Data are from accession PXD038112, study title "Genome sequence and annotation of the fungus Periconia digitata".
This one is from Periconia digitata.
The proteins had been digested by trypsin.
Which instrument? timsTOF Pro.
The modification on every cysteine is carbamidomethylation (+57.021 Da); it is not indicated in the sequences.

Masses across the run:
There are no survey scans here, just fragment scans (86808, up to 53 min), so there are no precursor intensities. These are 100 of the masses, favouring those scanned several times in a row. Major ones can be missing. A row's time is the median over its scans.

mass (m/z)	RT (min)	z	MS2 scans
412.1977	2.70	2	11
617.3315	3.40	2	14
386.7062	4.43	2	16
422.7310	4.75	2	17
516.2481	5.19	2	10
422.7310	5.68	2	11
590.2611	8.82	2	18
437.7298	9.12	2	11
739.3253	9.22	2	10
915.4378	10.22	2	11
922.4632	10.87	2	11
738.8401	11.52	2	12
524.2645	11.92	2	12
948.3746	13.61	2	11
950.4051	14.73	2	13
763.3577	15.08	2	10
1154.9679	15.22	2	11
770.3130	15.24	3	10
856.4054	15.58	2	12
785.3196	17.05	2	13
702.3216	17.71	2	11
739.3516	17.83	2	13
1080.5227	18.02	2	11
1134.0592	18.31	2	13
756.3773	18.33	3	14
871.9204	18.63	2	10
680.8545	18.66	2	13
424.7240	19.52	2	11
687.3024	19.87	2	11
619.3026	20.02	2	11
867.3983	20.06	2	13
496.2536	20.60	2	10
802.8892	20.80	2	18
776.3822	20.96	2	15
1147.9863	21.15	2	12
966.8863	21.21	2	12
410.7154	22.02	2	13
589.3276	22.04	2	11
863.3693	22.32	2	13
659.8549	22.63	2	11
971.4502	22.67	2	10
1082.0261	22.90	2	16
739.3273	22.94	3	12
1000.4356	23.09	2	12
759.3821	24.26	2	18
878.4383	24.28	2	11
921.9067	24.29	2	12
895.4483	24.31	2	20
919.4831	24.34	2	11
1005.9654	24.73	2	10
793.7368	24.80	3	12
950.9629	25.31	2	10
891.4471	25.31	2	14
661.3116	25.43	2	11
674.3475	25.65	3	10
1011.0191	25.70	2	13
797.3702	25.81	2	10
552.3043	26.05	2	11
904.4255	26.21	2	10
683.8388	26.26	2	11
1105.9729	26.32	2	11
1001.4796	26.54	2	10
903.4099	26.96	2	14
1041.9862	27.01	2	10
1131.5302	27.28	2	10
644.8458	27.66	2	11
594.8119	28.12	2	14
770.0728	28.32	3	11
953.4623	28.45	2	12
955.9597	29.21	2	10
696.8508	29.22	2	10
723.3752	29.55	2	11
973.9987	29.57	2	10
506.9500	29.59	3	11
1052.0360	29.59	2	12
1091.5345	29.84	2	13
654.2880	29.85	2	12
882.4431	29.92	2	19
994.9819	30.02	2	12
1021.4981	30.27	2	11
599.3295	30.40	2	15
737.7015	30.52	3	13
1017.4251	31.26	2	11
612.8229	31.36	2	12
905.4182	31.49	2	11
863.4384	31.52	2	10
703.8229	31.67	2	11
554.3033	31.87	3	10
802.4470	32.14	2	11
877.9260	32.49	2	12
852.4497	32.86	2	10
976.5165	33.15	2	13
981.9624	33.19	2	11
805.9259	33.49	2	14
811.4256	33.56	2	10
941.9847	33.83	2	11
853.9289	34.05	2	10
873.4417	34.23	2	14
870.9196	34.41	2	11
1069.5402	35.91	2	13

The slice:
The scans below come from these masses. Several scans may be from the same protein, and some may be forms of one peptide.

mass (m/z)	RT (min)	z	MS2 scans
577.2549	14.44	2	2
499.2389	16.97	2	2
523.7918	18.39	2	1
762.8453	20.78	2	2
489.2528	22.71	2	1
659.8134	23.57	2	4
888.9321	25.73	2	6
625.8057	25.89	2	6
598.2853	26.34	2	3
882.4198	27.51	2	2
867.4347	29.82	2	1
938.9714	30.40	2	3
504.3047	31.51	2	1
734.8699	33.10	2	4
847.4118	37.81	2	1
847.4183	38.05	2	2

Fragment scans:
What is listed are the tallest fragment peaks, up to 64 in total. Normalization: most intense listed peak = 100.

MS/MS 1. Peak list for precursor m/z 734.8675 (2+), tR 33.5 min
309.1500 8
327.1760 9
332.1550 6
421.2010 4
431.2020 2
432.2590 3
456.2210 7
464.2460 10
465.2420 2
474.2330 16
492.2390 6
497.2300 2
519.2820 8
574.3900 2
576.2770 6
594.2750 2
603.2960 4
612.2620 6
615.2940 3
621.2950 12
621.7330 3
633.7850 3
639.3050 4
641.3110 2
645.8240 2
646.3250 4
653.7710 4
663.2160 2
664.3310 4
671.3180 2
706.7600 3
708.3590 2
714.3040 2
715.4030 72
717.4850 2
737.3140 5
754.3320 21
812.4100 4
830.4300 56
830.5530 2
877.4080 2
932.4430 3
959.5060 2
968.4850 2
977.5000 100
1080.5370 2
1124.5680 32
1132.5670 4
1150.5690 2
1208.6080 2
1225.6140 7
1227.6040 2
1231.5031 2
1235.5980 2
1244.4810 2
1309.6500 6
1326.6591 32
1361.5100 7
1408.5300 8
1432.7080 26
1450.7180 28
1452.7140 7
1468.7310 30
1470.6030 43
Peaks accounted for:
432.2590  y4+
519.2820  y5+
715.4030  y7+
830.4300  y8+
977.5000  y9+
1124.5680  y10+
1225.6140  y11+
1326.6591  y12+
492.2390  b5+
639.3050  b6+
754.3320  b7+
1150.5690  b11+
812.4100  y8-H2O+
1309.6500  y12-NH3+
474.2330  b5-H2O+
621.2950  b6-H2O+
932.4430  b9-H2O+
1132.5670  b11-H2O+
464.2460  a5+
1468.7310  precursor+
Candidate: AATTFFDPVSIGSR
Probability correct: 0.99
Lower-ranked matches: -

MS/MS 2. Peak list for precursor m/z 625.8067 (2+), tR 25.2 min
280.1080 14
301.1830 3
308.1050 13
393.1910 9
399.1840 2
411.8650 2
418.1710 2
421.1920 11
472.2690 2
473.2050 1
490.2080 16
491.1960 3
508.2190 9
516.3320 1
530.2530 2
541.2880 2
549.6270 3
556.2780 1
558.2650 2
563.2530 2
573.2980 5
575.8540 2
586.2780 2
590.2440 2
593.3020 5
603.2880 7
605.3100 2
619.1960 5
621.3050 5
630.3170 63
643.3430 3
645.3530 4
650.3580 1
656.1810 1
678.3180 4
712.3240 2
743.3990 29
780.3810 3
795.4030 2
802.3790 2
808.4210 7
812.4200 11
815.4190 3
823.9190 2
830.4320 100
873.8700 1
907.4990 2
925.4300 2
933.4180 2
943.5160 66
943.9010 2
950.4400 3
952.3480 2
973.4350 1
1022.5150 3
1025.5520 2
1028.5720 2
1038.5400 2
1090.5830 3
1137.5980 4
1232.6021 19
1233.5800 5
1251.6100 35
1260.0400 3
Peaks accounted for:
301.1830  y3+
573.2980  y6+
630.3170  y7+
743.3990  y8+
830.4320  y9+
943.5160  y10+
472.2690  y10++
1090.5830  y11+
308.1050  b2+
421.1920  b3+
508.2190  b4+
621.3050  b5+
678.3180  b6+
950.4400  b9+
556.2780  y6-NH3+
812.4200  y9-H2O+
490.2080  b4-H2O+
603.2880  b5-H2O+
933.4180  b9-NH3+
280.1080  a2+
393.1910  a3+
Candidate: CFISIGTGNPGK
Probability correct: 0.99
Lower-ranked matches: -

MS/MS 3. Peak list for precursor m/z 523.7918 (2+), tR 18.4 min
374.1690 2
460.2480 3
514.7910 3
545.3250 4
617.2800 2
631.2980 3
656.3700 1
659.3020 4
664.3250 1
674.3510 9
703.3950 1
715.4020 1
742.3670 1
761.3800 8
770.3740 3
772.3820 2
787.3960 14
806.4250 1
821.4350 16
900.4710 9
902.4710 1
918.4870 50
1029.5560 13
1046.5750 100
Peaks accounted for:
545.3250  y5+
821.4350  y7+
918.4870  y8+
787.3960  b7+
900.4710  b8+
770.3740  b7-NH3+
514.7910  precursor-H2O++
1046.5750  precursor+
374.1690  int. PFE
659.3020  int. PFEDGL
Candidate: KPFEDGLLK
Probability correct: 0.95
Lower-ranked matches: -

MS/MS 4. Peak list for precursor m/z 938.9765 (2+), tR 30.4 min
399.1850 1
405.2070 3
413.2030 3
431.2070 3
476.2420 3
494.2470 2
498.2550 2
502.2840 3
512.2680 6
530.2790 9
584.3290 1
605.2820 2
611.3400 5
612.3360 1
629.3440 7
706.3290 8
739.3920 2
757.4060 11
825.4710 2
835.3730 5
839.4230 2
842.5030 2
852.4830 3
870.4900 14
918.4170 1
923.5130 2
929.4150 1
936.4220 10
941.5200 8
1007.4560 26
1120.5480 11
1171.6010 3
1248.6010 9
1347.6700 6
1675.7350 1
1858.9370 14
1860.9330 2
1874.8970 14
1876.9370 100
Peaks accounted for:
405.2070  y3+
476.2420  y4+
605.2820  y5+
706.3290  y6+
835.3730  y7+
936.4220  y8+
1007.4560  y9+
1120.5480  y10+
1248.6010  y11+
1347.6700  y12+
431.2070  b4+
530.2790  b5+
629.3440  b6+
757.4060  b7+
870.4900  b8+
941.5200  b9+
1171.6010  b11+
918.4170  y8-H2O+
413.2030  b4-H2O+
512.2680  b5-H2O+
611.3400  b6-H2O+
739.3920  b7-H2O+
852.4830  b8-H2O+
923.5130  b9-H2O+
502.2840  a5+
1876.9370  precursor+
Candidate: LSETVVQIATETEATER
Probability correct: 0.99
Lower-ranked matches: -

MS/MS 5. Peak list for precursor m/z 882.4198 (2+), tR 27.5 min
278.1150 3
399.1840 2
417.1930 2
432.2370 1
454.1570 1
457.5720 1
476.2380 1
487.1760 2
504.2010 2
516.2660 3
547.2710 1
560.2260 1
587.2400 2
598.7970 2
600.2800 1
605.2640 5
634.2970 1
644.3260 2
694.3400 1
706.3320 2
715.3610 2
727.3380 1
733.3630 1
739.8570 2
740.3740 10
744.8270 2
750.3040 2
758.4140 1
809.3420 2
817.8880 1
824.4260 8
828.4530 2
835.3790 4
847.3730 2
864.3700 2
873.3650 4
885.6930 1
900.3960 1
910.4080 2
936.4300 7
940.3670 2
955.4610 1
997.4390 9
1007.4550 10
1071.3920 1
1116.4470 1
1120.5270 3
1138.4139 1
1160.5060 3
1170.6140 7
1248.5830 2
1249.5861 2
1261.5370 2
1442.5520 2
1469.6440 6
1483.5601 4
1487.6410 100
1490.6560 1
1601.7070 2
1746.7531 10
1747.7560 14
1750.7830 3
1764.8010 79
Relative to scan 4, the neutral mass is about 113.11 Da lighter. Recurring here: scan 4's y4+, y6+, y7+, y8+, y9+, y10+ and y11+.
Peaks accounted for:
476.2380  y4+
706.3320  y6+
835.3790  y7+
936.4300  y8+
1007.4550  y9+
1120.5270  y10+
1248.5830  y11+
417.1930  b4+
516.2660  b5+
644.3260  b6+
828.4530  b8+
715.3610  y13-NH3++
399.1840  b4-H2O+
740.3740  b7-NH3+
1249.5861  y11+ 13C
Candidate: SETVVQIATETEATER
Probability correct: 0.90
Lower-ranked matches: -

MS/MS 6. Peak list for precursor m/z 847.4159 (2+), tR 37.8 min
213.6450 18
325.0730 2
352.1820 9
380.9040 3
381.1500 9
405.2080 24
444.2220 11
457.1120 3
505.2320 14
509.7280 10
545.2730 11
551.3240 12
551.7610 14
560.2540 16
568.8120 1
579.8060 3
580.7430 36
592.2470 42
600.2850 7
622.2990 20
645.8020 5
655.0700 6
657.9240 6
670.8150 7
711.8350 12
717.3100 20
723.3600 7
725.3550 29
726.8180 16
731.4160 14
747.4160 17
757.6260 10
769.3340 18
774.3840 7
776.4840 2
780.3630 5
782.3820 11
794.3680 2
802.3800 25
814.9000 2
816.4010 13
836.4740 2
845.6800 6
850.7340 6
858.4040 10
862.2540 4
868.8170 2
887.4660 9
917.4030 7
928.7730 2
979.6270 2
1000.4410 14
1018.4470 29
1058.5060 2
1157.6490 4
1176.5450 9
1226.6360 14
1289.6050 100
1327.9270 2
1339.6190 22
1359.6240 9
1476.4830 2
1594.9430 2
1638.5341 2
Peaks accounted for:
405.2080  y3+
381.1500  b4+
592.2470  b6+
802.3800  b8+
917.4030  b9+
1018.4470  b10+
509.7280  b10++
560.2540  b11++
1176.5450  b12+
1289.6050  b13+
1000.4410  b10-H2O+
774.3840  a8+
444.2220  int. GLCL
Candidate: HGGEPNPLDTTGLCLL
Probability correct: 0.99
Lower-ranked matches: -

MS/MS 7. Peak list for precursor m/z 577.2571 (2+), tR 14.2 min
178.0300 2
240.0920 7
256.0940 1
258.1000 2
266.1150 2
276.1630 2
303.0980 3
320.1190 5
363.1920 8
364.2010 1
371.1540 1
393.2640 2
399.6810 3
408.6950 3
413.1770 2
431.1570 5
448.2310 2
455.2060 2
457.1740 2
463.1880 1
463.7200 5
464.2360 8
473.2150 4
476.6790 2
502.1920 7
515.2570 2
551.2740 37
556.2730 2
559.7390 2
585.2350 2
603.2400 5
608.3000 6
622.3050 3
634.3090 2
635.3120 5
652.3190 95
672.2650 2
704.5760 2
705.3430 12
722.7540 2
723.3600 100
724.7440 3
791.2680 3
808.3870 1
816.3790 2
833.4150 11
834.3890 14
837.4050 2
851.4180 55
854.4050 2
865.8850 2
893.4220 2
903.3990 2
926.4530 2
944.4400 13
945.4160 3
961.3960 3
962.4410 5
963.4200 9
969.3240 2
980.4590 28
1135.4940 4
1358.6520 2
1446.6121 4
Peaks accounted for:
276.1630  y2+
363.1920  y3+
464.2360  y4+
551.2740  y5+
652.3190  y6+
723.3600  y7+
851.4180  y8+
980.4590  y9+
303.0980  b2+
431.1570  b3+
502.1920  b4+
603.2400  b5+
634.3090  y6-H2O+
705.3430  y7-H2O+
833.4150  y8-H2O+
834.3890  y8-NH3+
962.4410  y9-H2O+
963.4200  y9-NH3+
585.2350  b5-H2O+
672.2650  b6-H2O+
961.3960  b9-H2O+
Candidate: [Acetyl]-MEQATSTSTR
Probability correct: 0.99
Lower-ranked matches: -

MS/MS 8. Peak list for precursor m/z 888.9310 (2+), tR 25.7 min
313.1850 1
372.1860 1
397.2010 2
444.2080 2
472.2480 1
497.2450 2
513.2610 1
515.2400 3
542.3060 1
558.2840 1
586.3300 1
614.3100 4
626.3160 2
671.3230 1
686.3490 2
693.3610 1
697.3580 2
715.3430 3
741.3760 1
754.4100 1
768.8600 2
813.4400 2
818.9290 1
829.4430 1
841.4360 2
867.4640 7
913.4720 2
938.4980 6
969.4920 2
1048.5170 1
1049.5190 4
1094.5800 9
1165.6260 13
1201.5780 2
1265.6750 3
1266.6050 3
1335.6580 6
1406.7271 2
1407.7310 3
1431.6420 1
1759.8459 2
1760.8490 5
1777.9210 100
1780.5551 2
Peaks accounted for:
614.3100  y5+
715.3430  y6+
1048.5170  y9+
1335.6580  y12+
513.2610  b6+
1431.6420  b14+
697.3580  y6-H2O+
Candidate: GAIEAASEGYLTHMAQK
Probability correct: 0.90
Lower-ranked matches: -

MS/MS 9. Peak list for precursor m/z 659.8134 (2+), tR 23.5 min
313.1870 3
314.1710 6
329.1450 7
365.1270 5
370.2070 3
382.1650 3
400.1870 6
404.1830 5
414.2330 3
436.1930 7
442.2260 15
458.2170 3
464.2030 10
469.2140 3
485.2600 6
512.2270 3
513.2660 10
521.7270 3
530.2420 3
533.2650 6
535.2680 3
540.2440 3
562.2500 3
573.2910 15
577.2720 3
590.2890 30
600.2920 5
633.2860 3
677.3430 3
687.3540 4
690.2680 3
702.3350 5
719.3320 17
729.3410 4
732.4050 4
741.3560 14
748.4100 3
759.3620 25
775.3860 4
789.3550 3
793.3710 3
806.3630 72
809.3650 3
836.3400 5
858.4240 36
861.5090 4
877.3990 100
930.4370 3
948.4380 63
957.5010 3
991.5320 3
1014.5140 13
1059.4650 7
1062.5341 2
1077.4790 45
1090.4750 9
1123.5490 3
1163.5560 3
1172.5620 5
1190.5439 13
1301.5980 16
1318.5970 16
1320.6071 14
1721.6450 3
Peaks accounted for:
370.2070  y3+
533.2650  y4+
590.2890  y5+
719.3320  y6+
806.3630  y7+
877.3990  y8+
948.4380  y9+
1077.4790  y10+
442.2260  b5+
513.2660  b6+
600.2920  b7+
729.3410  b8+
1163.5560  b12+
930.4370  y9-H2O+
1059.4650  y10-H2O+
530.2420  y10-H2O++
1172.5620  y11-H2O+
414.2330  a5+
314.1710  int. AIE
Candidate: GAIEAASEGYLTH
Probability correct: 0.99
Lower-ranked matches: -

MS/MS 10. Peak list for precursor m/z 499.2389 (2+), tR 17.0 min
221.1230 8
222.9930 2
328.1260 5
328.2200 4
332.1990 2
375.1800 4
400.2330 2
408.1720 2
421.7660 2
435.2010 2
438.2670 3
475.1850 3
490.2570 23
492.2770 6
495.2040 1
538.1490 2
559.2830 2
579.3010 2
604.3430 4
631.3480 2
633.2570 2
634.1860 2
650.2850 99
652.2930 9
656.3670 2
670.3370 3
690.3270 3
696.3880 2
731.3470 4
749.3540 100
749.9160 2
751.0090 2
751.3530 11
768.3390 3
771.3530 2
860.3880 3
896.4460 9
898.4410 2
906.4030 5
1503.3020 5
Peaks accounted for:
490.2570  y4+
650.2850  y5+
749.3540  y6+
375.1800  y6++
633.2570  y5-NH3+
731.3470  y6-H2O+
690.3270  b6-H2O+
221.1230  a2+
Candidate: TFVCSIDR
Probability correct: 0.90
Lower-ranked matches: TFVCTVDR, probability 0.10
Another sequence also explains some of the peaks.

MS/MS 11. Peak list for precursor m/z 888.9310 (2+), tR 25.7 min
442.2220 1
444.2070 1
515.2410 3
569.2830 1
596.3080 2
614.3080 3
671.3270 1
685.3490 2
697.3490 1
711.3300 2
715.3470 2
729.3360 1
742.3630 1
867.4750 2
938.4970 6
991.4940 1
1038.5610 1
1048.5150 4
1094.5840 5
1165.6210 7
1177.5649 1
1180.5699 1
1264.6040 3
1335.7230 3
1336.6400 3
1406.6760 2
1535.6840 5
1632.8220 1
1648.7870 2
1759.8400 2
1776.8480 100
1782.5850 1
Same precursor as scan 8 and at about the same time. Recurring here: scan 8's y5+, y6+ and y9+.
Peaks accounted for:
614.3080  y5+
715.3470  y6+
991.4940  y8+
1048.5150  y9+
1177.5649  y10+
1264.6040  y11+
1406.6760  y13+
1535.6840  y14+
1648.7870  y15+
442.2220  b5+
729.3360  b8+
697.3490  y6-H2O+
711.3300  b8-H2O+
1776.8480  precursor+
Candidate: GAIEAASEGYLTHMAQK
Probability correct: 0.90
Lower-ranked matches: -

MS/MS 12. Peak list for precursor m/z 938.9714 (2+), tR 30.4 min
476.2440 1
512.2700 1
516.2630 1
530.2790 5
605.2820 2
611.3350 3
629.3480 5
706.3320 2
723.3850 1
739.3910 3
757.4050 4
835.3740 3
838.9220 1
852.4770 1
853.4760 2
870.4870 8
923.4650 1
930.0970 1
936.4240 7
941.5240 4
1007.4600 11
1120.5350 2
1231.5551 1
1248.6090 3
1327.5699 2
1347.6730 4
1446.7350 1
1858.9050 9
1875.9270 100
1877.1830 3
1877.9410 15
The same precursor as scan 4 and at about the same time. Shared peaks include that scan's y5+, y6+, y7+, y8+, y9+, y10+, y11+ and y12+.
Peaks accounted for:
476.2440  y4+
605.2820  y5+
706.3320  y6+
835.3740  y7+
936.4240  y8+
1007.4600  y9+
1120.5350  y10+
1248.6090  y11+
1347.6730  y12+
1446.7350  y13+
838.9220  y15++
530.2790  b5+
629.3480  b6+
757.4050  b7+
870.4870  b8+
941.5240  b9+
512.2700  b5-H2O+
611.3350  b6-H2O+
739.3910  b7-H2O+
852.4770  b8-H2O+
Candidate: LSETVVQIATETEATER
Probability correct: 0.99
Lower-ranked matches: -

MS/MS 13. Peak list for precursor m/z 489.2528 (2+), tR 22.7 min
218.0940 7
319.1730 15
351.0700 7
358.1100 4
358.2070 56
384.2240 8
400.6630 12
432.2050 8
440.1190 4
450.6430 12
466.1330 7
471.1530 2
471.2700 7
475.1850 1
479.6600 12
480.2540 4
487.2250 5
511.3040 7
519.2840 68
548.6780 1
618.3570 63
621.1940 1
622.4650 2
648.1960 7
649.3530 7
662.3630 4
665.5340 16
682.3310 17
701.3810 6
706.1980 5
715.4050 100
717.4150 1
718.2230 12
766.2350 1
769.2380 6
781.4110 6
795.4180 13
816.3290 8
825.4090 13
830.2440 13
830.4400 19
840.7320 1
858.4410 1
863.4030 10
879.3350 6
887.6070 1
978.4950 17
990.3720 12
Compared with scan 1, this peptide measures about 491.23 Da lighter. Recurring here: scan 1's y5+, y7+ and y8+.
Peaks accounted for:
319.1730  y3+
519.2840  y5+
618.3570  y6+
715.4050  y7+
358.2070  y7++
830.4400  y8+
480.2540  precursor-H2O++
Candidate: FDPVSIGSR
Probability correct: 0.99
Lower-ranked matches: -

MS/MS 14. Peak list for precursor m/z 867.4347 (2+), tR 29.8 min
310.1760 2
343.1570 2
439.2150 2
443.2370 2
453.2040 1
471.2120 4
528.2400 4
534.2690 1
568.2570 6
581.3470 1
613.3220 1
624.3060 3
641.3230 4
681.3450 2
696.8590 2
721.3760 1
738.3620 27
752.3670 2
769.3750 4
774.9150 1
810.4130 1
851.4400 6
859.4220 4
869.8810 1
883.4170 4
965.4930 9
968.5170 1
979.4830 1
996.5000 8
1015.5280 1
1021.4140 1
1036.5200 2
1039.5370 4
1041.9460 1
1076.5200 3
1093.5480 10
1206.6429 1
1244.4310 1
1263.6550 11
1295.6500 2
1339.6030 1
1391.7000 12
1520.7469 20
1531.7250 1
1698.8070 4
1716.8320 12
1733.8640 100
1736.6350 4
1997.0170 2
Peaks accounted for:
310.1760  y2+
439.2150  y3+
568.2570  y4+
681.3450  y5+
738.3620  y6+
851.4400  y7+
965.4930  y8+
1093.5480  y9+
1206.6429  y10+
1263.6550  y11+
1391.7000  y12+
1520.7469  y13+
810.4130  y14++
343.1570  b3+
471.2120  b4+
528.2400  b5+
641.3230  b6+
769.3750  b7+
883.4170  b8+
996.5000  b9+
1295.6500  b12+
1076.5200  y9-NH3+
453.2040  b4-H2O+
624.3060  b6-NH3+
752.3670  b7-NH3+
979.4830  b9-NH3+
1036.5200  b10-NH3+
613.3220  a6+
1733.8640  precursor+
Candidate: NVEQGLQNIGLEEYK
Probability correct: 0.99
Lower-ranked matches: -

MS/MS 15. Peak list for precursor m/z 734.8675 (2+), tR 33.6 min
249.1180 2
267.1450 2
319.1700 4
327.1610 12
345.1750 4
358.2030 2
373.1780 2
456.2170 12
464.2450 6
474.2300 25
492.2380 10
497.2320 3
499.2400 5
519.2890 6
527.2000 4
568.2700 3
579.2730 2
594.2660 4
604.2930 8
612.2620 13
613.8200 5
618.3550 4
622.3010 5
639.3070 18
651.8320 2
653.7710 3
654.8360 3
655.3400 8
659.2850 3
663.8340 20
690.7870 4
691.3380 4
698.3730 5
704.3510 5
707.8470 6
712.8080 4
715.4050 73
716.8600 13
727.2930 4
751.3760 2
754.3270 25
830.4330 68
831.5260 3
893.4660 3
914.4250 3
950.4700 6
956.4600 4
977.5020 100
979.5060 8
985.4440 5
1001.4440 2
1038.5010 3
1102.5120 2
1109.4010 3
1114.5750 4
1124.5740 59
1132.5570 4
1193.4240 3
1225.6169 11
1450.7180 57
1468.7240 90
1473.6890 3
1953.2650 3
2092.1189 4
The same precursor as scan 1 and at about the same time. The peaks in common include that scan's b6+, b7+, y5+, y7+, y8+, y9+, y10+ and y11+.
Peaks accounted for:
319.1700  y3+
519.2890  y5+
618.3550  y6+
715.4050  y7+
358.2030  y7++
830.4330  y8+
977.5020  y9+
1124.5740  y10+
1225.6169  y11+
663.8340  y12++
345.1750  b4+
492.2380  b5+
639.3070  b6+
754.3270  b7+
950.4700  b9+
698.3730  y7-NH3+
654.8360  y12-H2O++
327.1610  b4-H2O+
474.2300  b5-H2O+
1132.5570  b11-H2O+
464.2450  a5+
Candidate: AATTFFDPVSIGSR
Probability correct: 0.99
Lower-ranked matches: -

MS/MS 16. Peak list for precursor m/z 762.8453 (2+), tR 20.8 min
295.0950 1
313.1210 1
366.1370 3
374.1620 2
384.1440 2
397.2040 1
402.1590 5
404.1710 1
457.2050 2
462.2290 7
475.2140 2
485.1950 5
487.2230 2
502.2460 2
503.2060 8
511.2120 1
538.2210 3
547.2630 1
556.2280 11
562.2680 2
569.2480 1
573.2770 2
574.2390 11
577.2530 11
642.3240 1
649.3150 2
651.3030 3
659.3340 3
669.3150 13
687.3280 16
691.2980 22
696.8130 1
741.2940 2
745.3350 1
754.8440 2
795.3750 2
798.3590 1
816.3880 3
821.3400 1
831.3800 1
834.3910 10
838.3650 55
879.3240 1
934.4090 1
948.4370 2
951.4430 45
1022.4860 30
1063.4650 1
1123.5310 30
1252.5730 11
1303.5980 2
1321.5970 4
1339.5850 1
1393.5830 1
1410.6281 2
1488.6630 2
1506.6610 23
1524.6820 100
Peaks accounted for:
462.2290  y4+
577.2530  y5+
691.2980  y6+
838.3650  y7+
951.4430  y8+
1022.4860  y9+
1123.5310  y10+
562.2680  y10++
1252.5730  y11+
1410.6281  y13+
402.1590  b5+
503.2060  b6+
574.2390  b7+
687.3280  b8+
834.3910  b9+
948.4370  b10+
1063.4650  b11+
821.3400  y7-NH3+
934.4090  y8-NH3+
1321.5970  y12-H2O+
696.8130  y13-H2O++
384.1440  b5-H2O+
485.1950  b6-H2O+
556.2280  b7-H2O+
669.3150  b8-H2O+
816.3880  b9-H2O+
374.1620  a5+
475.2140  a6+
659.3340  a8+
1524.6820  precursor+
Candidate: GGASETALFNDGTER
Probability correct: 0.99
Lower-ranked matches: -

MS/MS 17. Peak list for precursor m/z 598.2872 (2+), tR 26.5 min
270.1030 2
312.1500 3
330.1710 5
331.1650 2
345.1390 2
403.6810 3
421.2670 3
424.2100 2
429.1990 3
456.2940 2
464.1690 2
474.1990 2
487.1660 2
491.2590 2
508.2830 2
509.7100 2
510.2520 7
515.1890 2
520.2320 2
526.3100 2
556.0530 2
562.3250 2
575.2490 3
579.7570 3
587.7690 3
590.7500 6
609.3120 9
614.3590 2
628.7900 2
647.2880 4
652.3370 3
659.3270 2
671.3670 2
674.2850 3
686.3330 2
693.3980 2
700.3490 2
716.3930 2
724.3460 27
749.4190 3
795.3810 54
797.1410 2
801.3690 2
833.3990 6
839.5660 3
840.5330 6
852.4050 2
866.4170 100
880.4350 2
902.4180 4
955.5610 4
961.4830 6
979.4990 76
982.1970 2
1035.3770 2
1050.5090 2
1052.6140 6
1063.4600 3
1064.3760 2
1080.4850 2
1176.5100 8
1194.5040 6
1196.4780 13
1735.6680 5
Peaks accounted for:
510.2520  y4+
609.3120  y5+
724.3460  y6+
795.3810  y7+
866.4170  y8+
979.4990  y9+
686.3330  b7+
833.3990  b8+
961.4830  y9-H2O+
312.1500  b3-H2O+
902.4180  b9-H2O+
Candidate: SELAADVFSEK
Probability correct: 0.99
Lower-ranked matches: -

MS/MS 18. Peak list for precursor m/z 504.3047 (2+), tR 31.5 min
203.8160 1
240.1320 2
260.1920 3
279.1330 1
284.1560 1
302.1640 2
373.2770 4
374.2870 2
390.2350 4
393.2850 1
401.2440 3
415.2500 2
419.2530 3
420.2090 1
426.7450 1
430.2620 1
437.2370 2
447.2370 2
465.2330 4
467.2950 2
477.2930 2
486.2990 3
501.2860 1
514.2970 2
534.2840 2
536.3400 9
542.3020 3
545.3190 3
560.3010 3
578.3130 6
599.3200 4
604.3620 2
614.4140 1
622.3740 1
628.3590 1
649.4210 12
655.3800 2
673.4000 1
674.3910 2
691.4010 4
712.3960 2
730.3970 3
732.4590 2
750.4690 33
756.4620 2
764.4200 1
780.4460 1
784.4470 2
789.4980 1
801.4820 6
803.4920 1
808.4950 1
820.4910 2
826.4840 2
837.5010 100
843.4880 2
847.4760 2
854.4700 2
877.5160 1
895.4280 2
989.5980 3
Peaks accounted for:
260.1920  y2+
373.2770  y3+
536.3400  y4+
649.4210  y5+
750.4690  y6+
837.5010  y7+
419.2530  y7++
732.4590  y6-H2O+
240.1320  b3-H2O+
843.4880  b8-H2O+
390.2350  int. LYI
415.2500  int. LSTL
465.2330  int. STLY
Candidate: GLSTLYILK
Probability correct: 0.99
Lower-ranked matches: -

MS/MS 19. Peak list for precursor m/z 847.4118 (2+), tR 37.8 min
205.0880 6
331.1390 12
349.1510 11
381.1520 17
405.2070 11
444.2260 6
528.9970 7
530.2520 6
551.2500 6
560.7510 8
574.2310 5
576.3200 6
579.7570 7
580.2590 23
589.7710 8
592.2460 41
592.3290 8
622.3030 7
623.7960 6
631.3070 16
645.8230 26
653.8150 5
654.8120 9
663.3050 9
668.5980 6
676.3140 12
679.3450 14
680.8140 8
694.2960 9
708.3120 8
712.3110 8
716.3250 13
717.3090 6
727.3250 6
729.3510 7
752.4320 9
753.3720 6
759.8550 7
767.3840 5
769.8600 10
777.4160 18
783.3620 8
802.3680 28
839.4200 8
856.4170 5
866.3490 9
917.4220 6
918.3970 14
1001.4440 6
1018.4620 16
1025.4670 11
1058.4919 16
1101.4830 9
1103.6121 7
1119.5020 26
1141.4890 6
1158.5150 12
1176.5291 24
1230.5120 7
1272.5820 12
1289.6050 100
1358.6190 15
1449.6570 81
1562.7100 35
Same precursor as scan 6 and at about the same time. Shared peaks include scan 6's b4+, b6+, b9+, b10+, b12+ and b13+.
Peaks accounted for:
777.4160  y7+
381.1520  b4+
592.2460  b6+
917.4220  b9+
1018.4620  b10+
1119.5020  b11+
1176.5291  b12+
1289.6050  b13+
1449.6570  b14+
1562.7100  b15+
574.2310  b6-H2O+
1001.4440  b10-NH3+
1101.4830  b11-H2O+
551.2500  b11-H2O++
1158.5150  b12-H2O+
579.7570  b12-H2O++
580.2590  b12-NH3++
1272.5820  b13-NH3+
716.3250  b14-H2O++
444.2260  int. GLCL
Candidate: HGGEPNPLDTTGLCLL
Probability correct: 0.99
Lower-ranked matches: -

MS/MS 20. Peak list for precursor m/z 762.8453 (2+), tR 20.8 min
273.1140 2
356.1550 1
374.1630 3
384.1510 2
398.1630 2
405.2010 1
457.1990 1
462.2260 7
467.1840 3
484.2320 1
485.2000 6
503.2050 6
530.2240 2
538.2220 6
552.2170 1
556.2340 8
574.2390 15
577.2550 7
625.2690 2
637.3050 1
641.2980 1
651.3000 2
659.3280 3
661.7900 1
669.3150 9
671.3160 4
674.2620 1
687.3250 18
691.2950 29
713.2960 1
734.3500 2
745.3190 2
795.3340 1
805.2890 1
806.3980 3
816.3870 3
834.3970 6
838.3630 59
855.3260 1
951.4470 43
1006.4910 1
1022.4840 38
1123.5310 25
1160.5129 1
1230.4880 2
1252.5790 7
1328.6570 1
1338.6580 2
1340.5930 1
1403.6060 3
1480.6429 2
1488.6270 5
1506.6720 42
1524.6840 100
The same precursor as scan 16 and at about the same time. Shared peaks include scan 16's y4+, y5+, y6+, y7+, y8+, y9+, y10+ and y11+.
Peaks accounted for:
405.2010  y3+
462.2260  y4+
577.2550  y5+
691.2950  y6+
838.3630  y7+
951.4470  y8+
1022.4840  y9+
1123.5310  y10+
1252.5790  y11+
273.1140  b4+
503.2050  b6+
574.2390  b7+
687.3250  b8+
834.3970  b9+
674.2620  y6-NH3+
661.7900  y12-NH3++
384.1510  b5-H2O+
485.2000  b6-H2O+
556.2340  b7-H2O+
669.3150  b8-H2O+
816.3870  b9-H2O+
659.3280  a8+
806.3980  a9+
1524.6840  precursor+
Candidate: GGASETALFNDGTER
Probability correct: 0.99
Lower-ranked matches: -

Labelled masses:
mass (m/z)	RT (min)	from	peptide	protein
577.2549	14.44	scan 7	[Acetyl]-MEQATSTSTR	PNPLA domain-containing protein (A0A9W4XS86)
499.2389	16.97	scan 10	TFVCSIDR	PNPLA domain-containing protein (A0A9W4XS86)
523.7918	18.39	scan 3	KPFEDGLLK	PNPLA domain-containing protein (A0A9W4XS86)
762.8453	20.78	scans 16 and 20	GGASETALFNDGTER	PNPLA domain-containing protein (A0A9W4XS86)
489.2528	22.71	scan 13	FDPVSIGSR	PNPLA domain-containing protein (A0A9W4XS86)
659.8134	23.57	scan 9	GAIEAASEGYLTH	PNPLA domain-containing protein (A0A9W4XS86)
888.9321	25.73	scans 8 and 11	GAIEAASEGYLTHMAQK	PNPLA domain-containing protein (A0A9W4XS86)
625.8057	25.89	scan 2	CFISIGTGNPGK	PNPLA domain-containing protein (A0A9W4XS86)
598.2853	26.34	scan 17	SELAADVFSEK	PNPLA domain-containing protein (A0A9W4XS86)
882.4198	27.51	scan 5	SETVVQIATETEATER	PNPLA domain-containing protein (A0A9W4XS86)
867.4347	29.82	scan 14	NVEQGLQNIGLEEYK	PNPLA domain-containing protein (A0A9W4XS86)
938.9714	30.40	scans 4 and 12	LSETVVQIATETEATER	PNPLA domain-containing protein (A0A9W4XS86)
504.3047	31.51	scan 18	GLSTLYILK	PNPLA domain-containing protein (A0A9W4XS86)
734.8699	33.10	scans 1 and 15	AATTFFDPVSIGSR	PNPLA domain-containing protein (A0A9W4XS86)
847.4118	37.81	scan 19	HGGEPNPLDTTGLCLL	PNPLA domain-containing protein (A0A9W4XS86)
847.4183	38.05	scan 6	HGGEPNPLDTTGLCLL	PNPLA domain-containing protein (A0A9W4XS86)

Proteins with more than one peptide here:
- Scans 1, 2, 3, 4, 5, 6, 7, 8, 9, 10, 11, 12, 13, 14, 15, 16, 17, 18, 19 and 20: 15 peptides of PNPLA domain-containing protein (PDIGIT_LOCUS15570, A0A9W4XS86). These scans cover residues 1-26, 35-43, 96-106, 138-152, 156-163, 195-208, 245-265, 267-283, 302-316 and 319-335 of its 1061 residues.